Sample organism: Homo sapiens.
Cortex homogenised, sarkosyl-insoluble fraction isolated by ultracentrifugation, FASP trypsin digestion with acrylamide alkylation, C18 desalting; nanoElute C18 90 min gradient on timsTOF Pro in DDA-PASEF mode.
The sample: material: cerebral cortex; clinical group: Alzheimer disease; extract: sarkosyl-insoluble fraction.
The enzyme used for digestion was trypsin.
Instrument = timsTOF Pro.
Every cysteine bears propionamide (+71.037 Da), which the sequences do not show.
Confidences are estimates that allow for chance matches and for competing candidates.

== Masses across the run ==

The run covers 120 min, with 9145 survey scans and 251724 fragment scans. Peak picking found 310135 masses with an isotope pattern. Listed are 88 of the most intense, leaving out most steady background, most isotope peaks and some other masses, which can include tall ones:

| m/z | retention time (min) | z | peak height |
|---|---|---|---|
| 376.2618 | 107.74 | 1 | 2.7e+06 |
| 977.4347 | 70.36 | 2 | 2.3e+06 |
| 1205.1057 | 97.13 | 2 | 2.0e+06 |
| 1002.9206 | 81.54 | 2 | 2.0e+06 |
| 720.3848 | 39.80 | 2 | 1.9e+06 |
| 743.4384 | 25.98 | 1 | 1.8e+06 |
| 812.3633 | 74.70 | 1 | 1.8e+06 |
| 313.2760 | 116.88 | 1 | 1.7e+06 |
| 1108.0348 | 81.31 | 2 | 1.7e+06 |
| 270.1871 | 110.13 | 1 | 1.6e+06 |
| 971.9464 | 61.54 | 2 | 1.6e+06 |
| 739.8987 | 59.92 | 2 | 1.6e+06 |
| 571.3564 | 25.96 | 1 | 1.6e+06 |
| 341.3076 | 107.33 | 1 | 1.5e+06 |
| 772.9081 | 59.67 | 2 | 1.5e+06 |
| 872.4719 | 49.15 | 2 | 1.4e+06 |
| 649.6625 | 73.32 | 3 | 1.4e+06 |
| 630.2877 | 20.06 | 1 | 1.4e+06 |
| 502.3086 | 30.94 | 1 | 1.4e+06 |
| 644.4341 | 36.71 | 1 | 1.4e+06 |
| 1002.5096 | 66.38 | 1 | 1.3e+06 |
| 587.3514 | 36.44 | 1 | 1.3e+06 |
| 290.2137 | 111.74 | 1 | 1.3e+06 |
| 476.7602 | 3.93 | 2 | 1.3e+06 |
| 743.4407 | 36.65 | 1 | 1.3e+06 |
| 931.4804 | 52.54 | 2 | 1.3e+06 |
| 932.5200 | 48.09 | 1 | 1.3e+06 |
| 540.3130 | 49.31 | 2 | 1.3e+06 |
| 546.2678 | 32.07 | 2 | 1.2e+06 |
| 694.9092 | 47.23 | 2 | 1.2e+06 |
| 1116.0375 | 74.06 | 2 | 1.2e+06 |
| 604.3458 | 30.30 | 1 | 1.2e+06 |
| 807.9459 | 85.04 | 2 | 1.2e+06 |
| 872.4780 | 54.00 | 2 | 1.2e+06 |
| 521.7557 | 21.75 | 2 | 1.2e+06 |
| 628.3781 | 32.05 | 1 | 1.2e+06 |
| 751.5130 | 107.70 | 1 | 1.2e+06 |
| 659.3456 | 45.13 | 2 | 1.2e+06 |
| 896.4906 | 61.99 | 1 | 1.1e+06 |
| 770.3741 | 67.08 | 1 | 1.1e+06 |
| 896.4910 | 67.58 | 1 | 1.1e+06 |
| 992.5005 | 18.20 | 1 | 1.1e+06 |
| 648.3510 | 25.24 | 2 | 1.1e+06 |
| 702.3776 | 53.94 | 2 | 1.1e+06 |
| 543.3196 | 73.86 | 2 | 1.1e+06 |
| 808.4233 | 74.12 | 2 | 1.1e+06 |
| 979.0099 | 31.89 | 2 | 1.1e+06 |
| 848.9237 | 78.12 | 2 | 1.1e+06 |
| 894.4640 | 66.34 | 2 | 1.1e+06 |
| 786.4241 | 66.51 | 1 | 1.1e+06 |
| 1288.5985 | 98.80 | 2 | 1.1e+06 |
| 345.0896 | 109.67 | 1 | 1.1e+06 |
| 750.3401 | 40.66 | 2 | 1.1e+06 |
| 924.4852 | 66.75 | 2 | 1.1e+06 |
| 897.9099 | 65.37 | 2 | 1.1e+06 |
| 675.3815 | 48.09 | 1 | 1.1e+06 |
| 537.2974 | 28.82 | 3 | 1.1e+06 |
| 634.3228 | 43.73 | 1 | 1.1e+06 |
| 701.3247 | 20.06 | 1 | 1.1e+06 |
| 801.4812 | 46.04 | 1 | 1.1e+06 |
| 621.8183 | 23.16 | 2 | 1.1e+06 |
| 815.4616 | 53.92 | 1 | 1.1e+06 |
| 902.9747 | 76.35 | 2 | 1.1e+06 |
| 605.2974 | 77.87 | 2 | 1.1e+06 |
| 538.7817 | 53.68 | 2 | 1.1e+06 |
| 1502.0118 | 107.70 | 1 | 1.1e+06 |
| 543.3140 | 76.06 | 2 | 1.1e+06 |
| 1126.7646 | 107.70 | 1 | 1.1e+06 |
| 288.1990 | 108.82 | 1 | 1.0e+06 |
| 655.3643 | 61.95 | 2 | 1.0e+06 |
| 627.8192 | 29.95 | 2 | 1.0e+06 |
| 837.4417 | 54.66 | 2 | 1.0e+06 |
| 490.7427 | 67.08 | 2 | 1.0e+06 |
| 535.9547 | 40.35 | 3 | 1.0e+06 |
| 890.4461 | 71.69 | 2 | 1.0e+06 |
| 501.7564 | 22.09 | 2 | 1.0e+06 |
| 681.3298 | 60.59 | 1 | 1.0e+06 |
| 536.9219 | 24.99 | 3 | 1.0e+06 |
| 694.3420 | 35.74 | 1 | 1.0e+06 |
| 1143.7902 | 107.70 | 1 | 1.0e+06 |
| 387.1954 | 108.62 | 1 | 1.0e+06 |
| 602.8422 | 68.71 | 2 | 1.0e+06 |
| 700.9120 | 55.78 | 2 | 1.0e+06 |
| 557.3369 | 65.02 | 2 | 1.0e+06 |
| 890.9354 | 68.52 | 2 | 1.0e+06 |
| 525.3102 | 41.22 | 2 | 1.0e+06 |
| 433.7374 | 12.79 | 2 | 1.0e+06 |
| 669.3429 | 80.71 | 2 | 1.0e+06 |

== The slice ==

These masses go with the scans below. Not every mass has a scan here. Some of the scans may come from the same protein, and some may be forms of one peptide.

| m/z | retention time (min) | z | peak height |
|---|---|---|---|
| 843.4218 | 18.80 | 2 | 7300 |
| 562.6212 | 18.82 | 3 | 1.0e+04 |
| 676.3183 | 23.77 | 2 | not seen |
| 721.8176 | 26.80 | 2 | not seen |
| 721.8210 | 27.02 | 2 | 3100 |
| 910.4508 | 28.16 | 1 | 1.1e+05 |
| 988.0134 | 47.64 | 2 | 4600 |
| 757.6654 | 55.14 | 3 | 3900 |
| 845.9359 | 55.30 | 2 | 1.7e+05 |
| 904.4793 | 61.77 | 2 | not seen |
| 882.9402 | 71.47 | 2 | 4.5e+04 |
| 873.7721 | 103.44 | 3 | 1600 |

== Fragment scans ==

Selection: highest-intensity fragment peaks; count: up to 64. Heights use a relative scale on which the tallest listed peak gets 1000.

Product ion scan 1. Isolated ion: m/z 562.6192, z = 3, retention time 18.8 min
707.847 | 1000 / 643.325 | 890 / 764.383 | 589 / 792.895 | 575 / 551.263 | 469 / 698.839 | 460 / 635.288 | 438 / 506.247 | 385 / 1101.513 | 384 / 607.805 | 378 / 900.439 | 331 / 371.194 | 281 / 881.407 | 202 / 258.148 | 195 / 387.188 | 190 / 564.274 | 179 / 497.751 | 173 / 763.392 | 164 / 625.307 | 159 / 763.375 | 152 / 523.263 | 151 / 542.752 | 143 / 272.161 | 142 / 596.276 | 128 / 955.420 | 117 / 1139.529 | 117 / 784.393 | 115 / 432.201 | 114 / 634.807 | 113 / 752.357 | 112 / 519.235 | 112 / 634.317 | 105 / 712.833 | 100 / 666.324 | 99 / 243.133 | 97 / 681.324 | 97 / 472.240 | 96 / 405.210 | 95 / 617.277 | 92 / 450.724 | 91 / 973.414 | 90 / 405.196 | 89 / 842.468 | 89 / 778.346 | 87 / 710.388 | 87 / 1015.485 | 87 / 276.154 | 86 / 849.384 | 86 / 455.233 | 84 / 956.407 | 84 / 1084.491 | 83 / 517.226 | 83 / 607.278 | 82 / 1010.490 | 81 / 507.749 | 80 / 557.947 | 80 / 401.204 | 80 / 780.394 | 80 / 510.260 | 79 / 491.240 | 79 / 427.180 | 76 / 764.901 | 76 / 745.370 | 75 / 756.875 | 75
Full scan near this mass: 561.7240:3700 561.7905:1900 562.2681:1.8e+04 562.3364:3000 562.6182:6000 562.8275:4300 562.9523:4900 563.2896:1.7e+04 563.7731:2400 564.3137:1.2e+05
Hits:
* TGLEAISNHKETEEK (confidence 99%)
Source protein: SPARC-like protein 1 (SPARCL1, Q14515)
Annotation:
| m/z | ion |
|---|---|
| 276.154 | y2+ +EK |
| 405.196 | y3+ +E |
| 506.247 | y4+ +T |
| 635.288 | y5+ +E |
| 763.375 | y6+ +K |
| 900.439 | y7+ +H |
| 450.724 | y7++ |
| 507.749 | y8++ +N |
| 1101.513 | y9+ +S |
| 551.263 | y9++ |
| 607.805 | y10++ +I |
| 643.325 | y11++ +A |
| 707.847 | y12++ +E |
| 764.383 | y13++ +L |
| 792.895 | y14++ +G |
| 272.161 | b3+ +TGL |
| 401.204 | b4+ +E |
| 472.240 | b5+ +A |
| 258.148 | y2-H2O+ |
| 387.188 | y3-H2O+ |
| 617.277 | y5-H2O+ |
| 745.370 | y6-H2O+ |
| 1084.491 | y9-NH3+ |
| 542.752 | y9-NH3++ |
| 634.317 | y11-H2O++ |
| 634.807 | y11-NH3++ |
| 698.839 | y12-H2O++ |
| 784.393 | y14-NH3++ |
| 243.133 | LE internal |
| 371.194 | GLEA internal |

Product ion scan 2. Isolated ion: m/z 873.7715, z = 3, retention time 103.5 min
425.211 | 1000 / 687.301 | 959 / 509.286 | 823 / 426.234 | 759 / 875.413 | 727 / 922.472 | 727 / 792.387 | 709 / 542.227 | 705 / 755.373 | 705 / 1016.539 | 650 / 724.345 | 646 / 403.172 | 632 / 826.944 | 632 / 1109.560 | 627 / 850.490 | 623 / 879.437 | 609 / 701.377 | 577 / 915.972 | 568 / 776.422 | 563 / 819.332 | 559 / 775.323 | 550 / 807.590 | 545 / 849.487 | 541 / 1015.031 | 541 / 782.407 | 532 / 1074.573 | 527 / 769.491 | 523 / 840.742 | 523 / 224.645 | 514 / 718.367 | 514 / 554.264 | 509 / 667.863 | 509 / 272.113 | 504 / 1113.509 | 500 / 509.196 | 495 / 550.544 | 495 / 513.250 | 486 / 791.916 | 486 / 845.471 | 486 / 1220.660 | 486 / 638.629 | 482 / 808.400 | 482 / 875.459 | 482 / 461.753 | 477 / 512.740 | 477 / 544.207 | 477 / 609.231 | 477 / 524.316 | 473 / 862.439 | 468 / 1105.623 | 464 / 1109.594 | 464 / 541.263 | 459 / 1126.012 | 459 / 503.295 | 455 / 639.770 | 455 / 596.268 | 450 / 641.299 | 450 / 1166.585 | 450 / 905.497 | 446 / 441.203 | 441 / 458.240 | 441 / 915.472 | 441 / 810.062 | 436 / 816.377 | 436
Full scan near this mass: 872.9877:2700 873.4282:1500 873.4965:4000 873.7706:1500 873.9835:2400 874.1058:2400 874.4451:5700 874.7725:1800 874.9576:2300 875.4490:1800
Hits:
* VGMDSTTVNYFALFEVISHSFVR (confidence 90%)
Source protein: Sorting nexin-27 (SNX27, Q96L92)
Annotation:
| m/z | ion |
|---|---|
| 845.471 | y7+ |
| 1220.660 | y10+ +FEV |
| 776.422 | y13++ +FAL |
| 1015.031 | y17++ |
| 1166.585 | y20++ +DST |
| 403.172 | b4+ |

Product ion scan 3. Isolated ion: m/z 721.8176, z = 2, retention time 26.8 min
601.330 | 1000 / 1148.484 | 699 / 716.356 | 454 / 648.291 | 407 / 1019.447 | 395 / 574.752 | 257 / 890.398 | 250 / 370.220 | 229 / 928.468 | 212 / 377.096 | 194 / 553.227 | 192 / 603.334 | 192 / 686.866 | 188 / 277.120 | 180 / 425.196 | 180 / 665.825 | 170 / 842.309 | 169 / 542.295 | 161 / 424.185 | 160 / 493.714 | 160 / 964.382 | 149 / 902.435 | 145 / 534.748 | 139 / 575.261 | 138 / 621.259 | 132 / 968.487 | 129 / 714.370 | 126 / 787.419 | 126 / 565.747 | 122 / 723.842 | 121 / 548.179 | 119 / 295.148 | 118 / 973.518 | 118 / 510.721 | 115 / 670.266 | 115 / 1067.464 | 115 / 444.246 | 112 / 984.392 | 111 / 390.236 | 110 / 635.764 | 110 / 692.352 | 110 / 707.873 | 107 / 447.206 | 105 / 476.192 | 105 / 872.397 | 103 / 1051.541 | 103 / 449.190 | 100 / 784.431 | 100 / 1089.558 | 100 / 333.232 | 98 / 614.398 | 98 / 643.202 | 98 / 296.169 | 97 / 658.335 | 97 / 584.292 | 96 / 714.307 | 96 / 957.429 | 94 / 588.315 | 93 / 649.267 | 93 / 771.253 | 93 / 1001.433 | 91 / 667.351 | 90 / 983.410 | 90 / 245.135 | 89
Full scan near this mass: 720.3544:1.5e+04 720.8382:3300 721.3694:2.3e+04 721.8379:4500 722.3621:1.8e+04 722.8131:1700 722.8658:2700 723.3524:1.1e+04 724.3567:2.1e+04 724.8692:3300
Hits:
* FFEECDPNKDK (confidence 99%)
Source protein: SPARC-like protein 1 (SPARCL1, Q14515)
Annotation:
| m/z | ion |
|---|---|
| 390.236 | y3+ +KDK |
| 601.330 | y5+ +PN |
| 716.356 | y6+ +D |
| 890.398 | y7+ +C |
| 1019.447 | y8+ +E |
| 1148.484 | y9+ +E |
| 574.752 | y9++ |
| 648.291 | y10++ +F |
| 295.148 | b2+ +FF |
| 424.185 | b3+ +E |
| 553.227 | b4+ +E |
| 842.309 | b6+ +CD |
| 872.397 | y7-H2O+ |
| 1001.433 | y8-H2O+ |
| 565.747 | y9-H2O++ |
| 277.120 | FE internal |

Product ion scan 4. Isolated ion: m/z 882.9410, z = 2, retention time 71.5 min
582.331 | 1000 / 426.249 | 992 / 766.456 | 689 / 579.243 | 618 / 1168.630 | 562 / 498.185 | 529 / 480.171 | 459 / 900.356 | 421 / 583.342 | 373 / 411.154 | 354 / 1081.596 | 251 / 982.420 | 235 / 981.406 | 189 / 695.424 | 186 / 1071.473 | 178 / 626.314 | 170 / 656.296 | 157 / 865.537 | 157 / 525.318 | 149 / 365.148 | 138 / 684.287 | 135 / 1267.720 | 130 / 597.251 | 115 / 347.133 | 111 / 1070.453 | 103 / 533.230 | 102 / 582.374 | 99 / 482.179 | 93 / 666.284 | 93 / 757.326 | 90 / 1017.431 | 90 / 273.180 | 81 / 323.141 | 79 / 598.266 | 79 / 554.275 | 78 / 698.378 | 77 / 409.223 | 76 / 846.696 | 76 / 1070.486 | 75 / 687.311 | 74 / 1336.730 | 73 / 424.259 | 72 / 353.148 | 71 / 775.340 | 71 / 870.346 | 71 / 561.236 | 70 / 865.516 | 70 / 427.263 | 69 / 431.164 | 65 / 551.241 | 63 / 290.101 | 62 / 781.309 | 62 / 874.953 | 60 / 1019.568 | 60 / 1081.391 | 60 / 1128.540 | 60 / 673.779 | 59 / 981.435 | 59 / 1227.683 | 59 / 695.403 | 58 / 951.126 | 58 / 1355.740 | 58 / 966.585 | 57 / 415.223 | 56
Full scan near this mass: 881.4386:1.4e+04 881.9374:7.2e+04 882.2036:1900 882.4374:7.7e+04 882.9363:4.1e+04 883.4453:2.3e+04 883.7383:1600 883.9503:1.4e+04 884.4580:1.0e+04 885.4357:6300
Hits:
* (-17.03)-QPSDSVSDTVALGVPGPR (confidence 99%)
Source protein: Phosphofurin acidic cluster sorting protein 2 (PACS2, Q86VP3)
Annotation:
| m/z | ion |
|---|---|
| 426.249 | y4+ |
| 525.318 | y5+ +V |
| 582.331 | y6+ +G |
| 695.424 | y7+ +L |
| 766.456 | y8+ +A |
| 865.516 | y9+ +V |
| 966.585 | y10+ +T |
| 1081.596 | y11+ +D |
| 1168.630 | y12+ +S |
| 1267.720 | y13+ +V |
| 411.154 | b4+ |
| 498.185 | b5+ +S |
| 597.251 | b6+ +V |
| 684.287 | b7+ +S |
| 900.356 | b9+ +DT |
| 1070.453 | b11+ +VA |
| 409.223 | y4-NH3+ |
| 1336.730 | y14-H2O+ |
| 480.171 | b5-H2O+ |
| 579.243 | b6-H2O+ |
| 666.284 | b7-H2O+ |
| 781.309 | b8-H2O+ |
| 981.406 | b10-H2O+ |
| 290.101 | SDS internal |

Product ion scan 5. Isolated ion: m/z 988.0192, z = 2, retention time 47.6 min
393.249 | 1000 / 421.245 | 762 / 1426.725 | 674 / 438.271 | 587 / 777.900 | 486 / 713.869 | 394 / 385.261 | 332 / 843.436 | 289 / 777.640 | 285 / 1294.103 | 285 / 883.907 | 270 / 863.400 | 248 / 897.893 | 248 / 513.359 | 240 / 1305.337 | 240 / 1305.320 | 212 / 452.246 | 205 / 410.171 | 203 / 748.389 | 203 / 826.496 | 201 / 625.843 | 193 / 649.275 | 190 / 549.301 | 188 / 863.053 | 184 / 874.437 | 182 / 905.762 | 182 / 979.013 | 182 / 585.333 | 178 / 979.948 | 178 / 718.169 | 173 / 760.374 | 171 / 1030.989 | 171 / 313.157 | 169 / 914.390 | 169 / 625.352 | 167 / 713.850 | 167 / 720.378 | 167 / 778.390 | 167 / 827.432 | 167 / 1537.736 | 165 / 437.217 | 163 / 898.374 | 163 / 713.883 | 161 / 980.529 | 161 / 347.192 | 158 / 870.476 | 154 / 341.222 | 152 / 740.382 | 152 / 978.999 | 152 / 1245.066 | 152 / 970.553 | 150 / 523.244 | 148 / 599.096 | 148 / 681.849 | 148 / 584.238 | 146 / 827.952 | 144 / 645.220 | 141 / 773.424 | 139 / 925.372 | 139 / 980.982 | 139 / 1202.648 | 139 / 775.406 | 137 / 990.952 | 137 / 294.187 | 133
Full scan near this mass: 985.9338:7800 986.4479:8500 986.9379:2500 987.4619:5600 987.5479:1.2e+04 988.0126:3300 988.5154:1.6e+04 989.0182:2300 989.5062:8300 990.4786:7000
Hits:
* (-17.03)-QPLVQPEGSSSGGPGTKPLR (confidence 90%)
Source protein: RalBP1-associated Eps domain-containing protein 2 (REPS2, Q8NFH8)
Annotation:
| m/z | ion |
|---|---|
| 385.261 | y3+ +PLR |
| 513.359 | y4+ +K |
| 1426.725 | y15+ |
| 713.869 | y15++ |
| 777.900 | y16++ +Q |
| 827.432 | y17++ +V |
| 421.245 | b4+ |
| 549.301 | b5+ +Q |
| 775.406 | b7+ +PE |
| 1537.736 | y16-NH3+ |
| 393.249 | a4+ |
| 979.013 | prec-H2O++ |
| 438.271 | PLVQ internal |

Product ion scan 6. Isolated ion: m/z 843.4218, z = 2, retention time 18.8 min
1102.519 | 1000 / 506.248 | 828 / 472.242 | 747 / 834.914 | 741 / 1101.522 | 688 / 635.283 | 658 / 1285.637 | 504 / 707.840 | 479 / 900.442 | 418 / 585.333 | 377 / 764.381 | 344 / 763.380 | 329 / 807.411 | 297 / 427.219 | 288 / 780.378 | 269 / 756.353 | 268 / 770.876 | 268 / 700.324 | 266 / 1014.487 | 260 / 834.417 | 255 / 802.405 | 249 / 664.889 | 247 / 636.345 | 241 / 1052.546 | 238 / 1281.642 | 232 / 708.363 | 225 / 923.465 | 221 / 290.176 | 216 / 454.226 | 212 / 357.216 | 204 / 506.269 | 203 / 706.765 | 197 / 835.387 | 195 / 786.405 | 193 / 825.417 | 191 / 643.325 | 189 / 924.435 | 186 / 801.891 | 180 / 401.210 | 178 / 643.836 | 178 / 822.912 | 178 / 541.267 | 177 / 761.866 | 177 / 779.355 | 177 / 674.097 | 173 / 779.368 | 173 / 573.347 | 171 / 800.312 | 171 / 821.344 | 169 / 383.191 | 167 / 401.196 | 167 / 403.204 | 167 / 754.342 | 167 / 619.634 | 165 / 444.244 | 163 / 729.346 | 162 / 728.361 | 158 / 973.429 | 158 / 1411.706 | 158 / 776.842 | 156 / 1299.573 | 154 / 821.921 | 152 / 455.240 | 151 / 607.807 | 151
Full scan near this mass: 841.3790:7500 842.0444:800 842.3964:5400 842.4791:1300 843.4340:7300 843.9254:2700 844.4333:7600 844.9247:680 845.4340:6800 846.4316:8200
Same neutral mass as scan 1, in a different charge state and at about the same time. The peaks in common include that scan's y5+, y6+, y7+, y9+, y10++, y11++, y12++ and y13++.
Hits:
* TGLEAISNHKETEEK (confidence 99%)
Source protein: SPARC-like protein 1 (SPARCL1, Q14515)
Annotation:
| m/z | ion |
|---|---|
| 506.248 | y4+ |
| 635.283 | y5+ +E |
| 763.380 | y6+ +K |
| 900.442 | y7+ +H |
| 1014.487 | y8+ +N |
| 1101.522 | y9+ +S |
| 607.807 | y10++ +I |
| 1285.637 | y11+ +A |
| 643.325 | y11++ |
| 707.840 | y12++ +E |
| 764.381 | y13++ +L |
| 401.210 | b4+ |
| 472.242 | b5+ +A |
| 585.333 | b6+ +I |
| 786.405 | b8+ +SN |
| 923.465 | b9+ +H |
| 1281.642 | b12+ +KET |
| 383.191 | b4-H2O+ |
| 454.226 | b5-H2O+ |
| 761.866 | b14-NH3++ |
| 444.244 | a5+ |
| 834.417 | prec-H2O++ |
| 834.914 | prec-NH3++ |

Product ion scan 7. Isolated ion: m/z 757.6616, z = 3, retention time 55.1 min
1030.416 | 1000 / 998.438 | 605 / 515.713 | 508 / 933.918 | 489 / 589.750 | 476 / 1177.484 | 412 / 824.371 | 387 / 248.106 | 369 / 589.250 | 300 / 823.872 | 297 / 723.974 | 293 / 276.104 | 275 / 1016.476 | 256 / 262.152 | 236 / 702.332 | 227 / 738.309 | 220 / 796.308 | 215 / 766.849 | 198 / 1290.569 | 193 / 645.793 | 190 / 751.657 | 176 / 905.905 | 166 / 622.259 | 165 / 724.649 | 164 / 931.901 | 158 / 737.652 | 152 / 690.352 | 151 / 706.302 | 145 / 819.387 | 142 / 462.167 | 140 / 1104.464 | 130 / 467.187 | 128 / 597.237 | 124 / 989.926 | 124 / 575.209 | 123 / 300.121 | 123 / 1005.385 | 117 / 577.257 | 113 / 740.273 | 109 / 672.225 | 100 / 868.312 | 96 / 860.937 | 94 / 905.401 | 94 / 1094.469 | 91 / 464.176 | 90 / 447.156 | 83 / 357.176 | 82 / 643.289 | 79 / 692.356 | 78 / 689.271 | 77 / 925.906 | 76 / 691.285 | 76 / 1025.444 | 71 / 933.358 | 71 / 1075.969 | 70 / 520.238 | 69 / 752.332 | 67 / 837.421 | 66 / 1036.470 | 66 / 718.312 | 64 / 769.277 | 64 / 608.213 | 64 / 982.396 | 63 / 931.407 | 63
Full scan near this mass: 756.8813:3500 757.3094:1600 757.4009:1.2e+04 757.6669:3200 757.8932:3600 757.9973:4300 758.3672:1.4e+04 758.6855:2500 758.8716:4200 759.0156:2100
Hits:
* TCEGYNEIIFPHCACDSR (confidence 99%)
Source protein: Sorting nexin-27 (SNX27, Q96L92)
Annotation:
| m/z | ion |
|---|---|
| 262.152 | y2+ +SR |
| 622.259 | y5+ +ACD |
| 796.308 | y6+ +C |
| 933.358 | y7+ +H |
| 467.187 | y7++ |
| 1030.416 | y8+ +P |
| 515.713 | y8++ |
| 1177.484 | y9+ +F |
| 589.250 | y9++ |
| 1290.569 | y10+ +I |
| 645.793 | y10++ |
| 702.332 | y11++ +I |
| 766.849 | y12++ +E |
| 823.872 | y13++ +N |
| 905.401 | y14++ +Y |
| 933.918 | y15++ +G |
| 998.438 | y16++ +E |
| 723.974 | y17+++ +C |
| 276.104 | b2+ +TC |
| 462.167 | b4+ +EG |
| 868.312 | b7+ +YNE |
| 1094.469 | b9+ +II |
| 989.926 | y16-NH3++ |
| 248.106 | a2+ |
| 751.657 | prec-H2O+++ |
| 357.176 | NEI internal |
| 464.176 | EGYN internal |
| 520.238 | YNEI internal |
| 769.277 | PHCACD internal |
| 824.371 | y13++ M+1 |
| 905.905 | y14++ M+1 |

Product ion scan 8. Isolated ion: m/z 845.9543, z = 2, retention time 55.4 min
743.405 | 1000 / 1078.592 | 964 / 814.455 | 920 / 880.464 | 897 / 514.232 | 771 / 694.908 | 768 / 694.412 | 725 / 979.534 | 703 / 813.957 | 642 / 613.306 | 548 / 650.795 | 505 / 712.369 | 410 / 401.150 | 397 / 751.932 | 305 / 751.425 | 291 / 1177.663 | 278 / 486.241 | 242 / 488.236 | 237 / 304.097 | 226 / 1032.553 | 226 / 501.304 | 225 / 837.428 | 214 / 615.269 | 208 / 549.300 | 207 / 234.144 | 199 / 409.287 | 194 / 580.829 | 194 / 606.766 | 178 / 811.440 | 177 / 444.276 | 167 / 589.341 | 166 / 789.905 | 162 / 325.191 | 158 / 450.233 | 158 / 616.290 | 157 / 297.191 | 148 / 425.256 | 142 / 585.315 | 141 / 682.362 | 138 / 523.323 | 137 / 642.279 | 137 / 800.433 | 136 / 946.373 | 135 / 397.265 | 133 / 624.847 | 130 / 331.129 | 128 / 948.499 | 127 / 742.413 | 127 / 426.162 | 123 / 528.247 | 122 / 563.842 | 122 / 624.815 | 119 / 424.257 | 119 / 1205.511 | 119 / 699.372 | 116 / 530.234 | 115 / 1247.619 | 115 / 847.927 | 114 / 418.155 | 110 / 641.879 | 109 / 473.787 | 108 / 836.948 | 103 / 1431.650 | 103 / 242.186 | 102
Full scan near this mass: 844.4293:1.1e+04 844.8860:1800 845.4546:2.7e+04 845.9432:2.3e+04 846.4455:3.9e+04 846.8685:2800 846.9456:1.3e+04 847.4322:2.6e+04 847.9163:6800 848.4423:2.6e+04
Hits:
* (+42.01)-M(+15.99)NPIVVVHGGGAGPISK (confidence 99%)
Source protein: Isoaspartyl peptidase/L-asparaginase (ASRGL1, Q7L266)
Annotation:
| m/z | ion |
|---|---|
| 234.144 | y2+ +SK |
| 444.276 | y4+ +PI |
| 501.304 | y5+ +G |
| 743.405 | y9+ |
| 880.464 | y10+ +H |
| 979.534 | y11+ +V |
| 1078.592 | y12+ +V |
| 1177.663 | y13+ +V |
| 589.341 | y13++ |
| 694.412 | y15++ +PI |
| 751.425 | y16++ +N |
| 304.097 | b2+ +(+42.01)-M(+15.99)N |
| 401.150 | b3+ +P |
| 514.232 | b4+ +I |
| 613.306 | b5+ +V |
| 712.369 | b6+ +V |
| 811.440 | b7+ +V |
| 948.499 | b8+ +H |
| 1247.619 | b13+ |
| 580.829 | y13-NH3++ |
| 742.413 | y16-H2O++ |
| 450.233 | b4-CH4SO+ |
| 549.300 | b5-CH4SO+ |
| 486.241 | a4+ |
| 813.957 | prec-CH4SO++ |
| 836.948 | prec-H2O++ |
| 837.428 | prec-NH3++ |
| 424.257 | NPIV internal |
| 694.908 | y15++ M+1 |
| 751.932 | y16++ M+1 |
| 814.455 | prec-CH4SO++ M+1 |

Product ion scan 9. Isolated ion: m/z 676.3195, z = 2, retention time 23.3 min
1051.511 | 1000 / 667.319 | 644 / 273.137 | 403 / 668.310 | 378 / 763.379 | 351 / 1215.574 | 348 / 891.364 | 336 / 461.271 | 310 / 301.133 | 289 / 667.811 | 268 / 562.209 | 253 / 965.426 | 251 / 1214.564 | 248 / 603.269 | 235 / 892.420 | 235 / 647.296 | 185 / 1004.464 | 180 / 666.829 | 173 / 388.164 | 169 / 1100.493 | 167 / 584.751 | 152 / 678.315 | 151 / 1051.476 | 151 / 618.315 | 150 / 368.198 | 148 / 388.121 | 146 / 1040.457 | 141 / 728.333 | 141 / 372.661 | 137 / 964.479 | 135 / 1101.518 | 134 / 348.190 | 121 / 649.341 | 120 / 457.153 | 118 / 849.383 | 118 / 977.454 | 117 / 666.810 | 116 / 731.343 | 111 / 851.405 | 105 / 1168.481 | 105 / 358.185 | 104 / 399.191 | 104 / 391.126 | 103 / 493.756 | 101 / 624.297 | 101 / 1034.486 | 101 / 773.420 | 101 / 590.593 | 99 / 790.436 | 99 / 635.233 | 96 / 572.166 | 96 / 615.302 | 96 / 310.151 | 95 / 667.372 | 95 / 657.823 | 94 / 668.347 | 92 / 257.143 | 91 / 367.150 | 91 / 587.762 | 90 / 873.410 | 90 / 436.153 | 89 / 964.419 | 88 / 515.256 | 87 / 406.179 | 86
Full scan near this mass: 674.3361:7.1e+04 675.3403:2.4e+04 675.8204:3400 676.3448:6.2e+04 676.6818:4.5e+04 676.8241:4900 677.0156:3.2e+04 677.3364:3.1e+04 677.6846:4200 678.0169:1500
Hits:
* HYSCISELNSK (confidence 99%)
Source protein: Syndetin (VPS50, Q96JG6)
Annotation:
| m/z | ion |
|---|---|
| 348.190 | y3+ +NSK |
| 461.271 | y4+ +L |
| 790.436 | y7+ +ISE |
| 964.479 | y8+ +C |
| 1051.511 | y9+ +S |
| 1214.564 | y10+ +Y |
| 301.133 | b2+ +HY |
| 388.164 | b3+ +S |
| 562.209 | b4+ +C |
| 891.364 | b7+ +ISE |
| 1004.464 | b8+ +L |
| 603.269 | b10++ +NS |
| 1034.486 | y9-NH3+ |
| 372.661 | b6-H2O++ |
| 1100.493 | b9-H2O+ |
| 273.137 | a2+ |
| 667.319 | prec-H2O++ |
| 667.811 | prec-NH3++ |
| 668.310 | prec-NH3++ M+1 |
| 1215.574 | y10+ M+1 |

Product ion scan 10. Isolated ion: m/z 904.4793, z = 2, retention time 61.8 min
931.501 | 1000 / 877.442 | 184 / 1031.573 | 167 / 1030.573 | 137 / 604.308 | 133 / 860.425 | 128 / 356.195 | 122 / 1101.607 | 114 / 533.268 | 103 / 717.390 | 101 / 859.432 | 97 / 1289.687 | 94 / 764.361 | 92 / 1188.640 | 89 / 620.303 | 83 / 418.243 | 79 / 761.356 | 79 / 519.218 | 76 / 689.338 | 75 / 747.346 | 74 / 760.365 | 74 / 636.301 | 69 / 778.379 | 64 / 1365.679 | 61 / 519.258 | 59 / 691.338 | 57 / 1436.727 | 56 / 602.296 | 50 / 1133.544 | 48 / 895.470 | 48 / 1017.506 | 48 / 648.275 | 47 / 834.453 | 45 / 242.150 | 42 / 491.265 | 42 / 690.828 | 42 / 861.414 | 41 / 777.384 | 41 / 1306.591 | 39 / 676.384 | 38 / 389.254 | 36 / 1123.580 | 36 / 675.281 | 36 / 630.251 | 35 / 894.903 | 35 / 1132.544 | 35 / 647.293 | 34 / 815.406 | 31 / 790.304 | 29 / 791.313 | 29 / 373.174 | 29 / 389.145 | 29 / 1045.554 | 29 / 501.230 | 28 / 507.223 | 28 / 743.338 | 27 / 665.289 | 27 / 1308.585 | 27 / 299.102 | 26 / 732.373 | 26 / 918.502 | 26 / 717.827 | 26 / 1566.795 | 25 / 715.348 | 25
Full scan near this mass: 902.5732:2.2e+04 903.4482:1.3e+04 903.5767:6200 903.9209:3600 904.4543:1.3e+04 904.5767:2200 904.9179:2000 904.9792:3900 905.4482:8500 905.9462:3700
Hits:
* IQNYTSAVPGTCLTIR (confidence 99%)
Source protein: Sorting nexin-27 (SNX27, Q96L92)
Annotation:
| m/z | ion |
|---|---|
| 389.254 | y3+ +TIR |
| 676.384 | y5+ +CL |
| 834.453 | y7+ +GT |
| 931.501 | y8+ +P |
| 1030.573 | y9+ +V |
| 1101.607 | y10+ +A |
| 1188.640 | y11+ +S |
| 1289.687 | y12+ +T |
| 1566.795 | y14+ +NY |
| 242.150 | b2+ +IQ |
| 356.195 | b3+ +N |
| 519.258 | b4+ +Y |
| 620.303 | b5+ +T |
| 778.379 | b7+ +SA |
| 877.442 | b8+ +V |
| 602.296 | b5-H2O+ |
| 760.365 | b7-H2O+ |
| 761.356 | b7-NH3+ |
| 859.432 | b8-H2O+ |
| 860.425 | b8-NH3+ |
| 491.265 | a4+ |
| 895.470 | prec-H2O++ |
| 507.223 | QNYT internal |
| 1031.573 | y9+ M+1 |

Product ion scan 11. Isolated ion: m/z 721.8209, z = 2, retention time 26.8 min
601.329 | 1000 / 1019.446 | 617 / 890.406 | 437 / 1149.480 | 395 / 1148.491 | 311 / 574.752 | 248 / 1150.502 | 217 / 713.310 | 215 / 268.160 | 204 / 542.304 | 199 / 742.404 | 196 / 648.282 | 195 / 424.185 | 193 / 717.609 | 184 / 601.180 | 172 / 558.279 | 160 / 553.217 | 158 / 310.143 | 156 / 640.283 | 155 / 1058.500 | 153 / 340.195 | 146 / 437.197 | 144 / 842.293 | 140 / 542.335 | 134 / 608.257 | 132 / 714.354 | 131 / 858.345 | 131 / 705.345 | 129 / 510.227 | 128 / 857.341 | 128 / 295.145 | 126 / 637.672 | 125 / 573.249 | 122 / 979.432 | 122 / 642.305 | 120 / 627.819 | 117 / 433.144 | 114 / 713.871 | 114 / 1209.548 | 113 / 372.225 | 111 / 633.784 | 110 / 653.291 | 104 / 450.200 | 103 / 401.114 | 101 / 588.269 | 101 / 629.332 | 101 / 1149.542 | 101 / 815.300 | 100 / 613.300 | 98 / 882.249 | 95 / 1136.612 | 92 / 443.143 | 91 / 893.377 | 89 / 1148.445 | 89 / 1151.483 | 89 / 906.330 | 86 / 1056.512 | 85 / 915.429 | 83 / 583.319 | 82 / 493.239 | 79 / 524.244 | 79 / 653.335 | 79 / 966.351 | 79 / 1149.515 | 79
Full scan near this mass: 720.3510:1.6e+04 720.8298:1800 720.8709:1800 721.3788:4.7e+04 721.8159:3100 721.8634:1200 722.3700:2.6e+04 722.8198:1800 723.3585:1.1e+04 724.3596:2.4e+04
Same precursor as scan 3 and at about the same time. Recurring here: scan 3's b3+, b6+, y5+, y7+, y8+, y9+, y9++ and y10++.
Hits:
* FFEECDPNKDK (confidence 99%)
Source protein: SPARC-like protein 1 (SPARCL1, Q14515)
Annotation:
| m/z | ion |
|---|---|
| 601.329 | y5+ |
| 890.406 | y7+ +CD |
| 1019.446 | y8+ +E |
| 510.227 | y8++ |
| 1148.491 | y9+ +E |
| 574.752 | y9++ |
| 648.282 | y10++ +F |
| 295.145 | b2+ +FF |
| 424.185 | b3+ +E |
| 842.293 | b6+ +ECD |
| 372.225 | y3-H2O+ |
| 583.319 | y5-H2O+ |
| 437.197 | y7-NH3++ |
| 713.310 | prec-NH3++ |
| 340.195 | PNK internal |

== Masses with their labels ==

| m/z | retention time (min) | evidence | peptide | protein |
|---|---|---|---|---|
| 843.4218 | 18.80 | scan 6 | TGLEAISNHKETEEK | SPARCL1 |
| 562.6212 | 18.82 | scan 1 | TGLEAISNHKETEEK | SPARCL1 |
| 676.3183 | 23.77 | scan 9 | HYSCISELNSK | VPS50 |
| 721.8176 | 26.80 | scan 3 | FFEECDPNKDK | SPARCL1 |
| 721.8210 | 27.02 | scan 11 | FFEECDPNKDK | SPARCL1 |
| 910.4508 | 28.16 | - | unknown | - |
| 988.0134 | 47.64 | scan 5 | (-17.03)-QPLVQPEGSSSGGPGTKPLR | REPS2 |
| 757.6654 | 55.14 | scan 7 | TCEGYNEIIFPHCACDSR | SNX27 |
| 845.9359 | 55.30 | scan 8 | (+42.01)-M(+15.99)NPIVVVHGGGAGPISK | ASRGL1 |
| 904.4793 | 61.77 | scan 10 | IQNYTSAVPGTCLTIR | SNX27 |
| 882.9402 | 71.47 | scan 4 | (-17.03)-QPSDSVSDTVALGVPGPR | PACS2 |
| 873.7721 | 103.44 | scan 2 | VGMDSTTVNYFALFEVISHSFVR | SNX27 |

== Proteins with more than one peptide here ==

- Scans 1, 3, 6 and 11: 2 peptides of SPARC-like protein 1 (SPARCL1, Q14515). These scans cover residues 300-314 and 630-640 of its 664 residues.
- Scans 2, 7 and 10: 3 peptides of Sorting nexin-27 (SNX27, Q96L92). These scans cover residues 308-330, 343-358 and 420-437 of its 541 residues.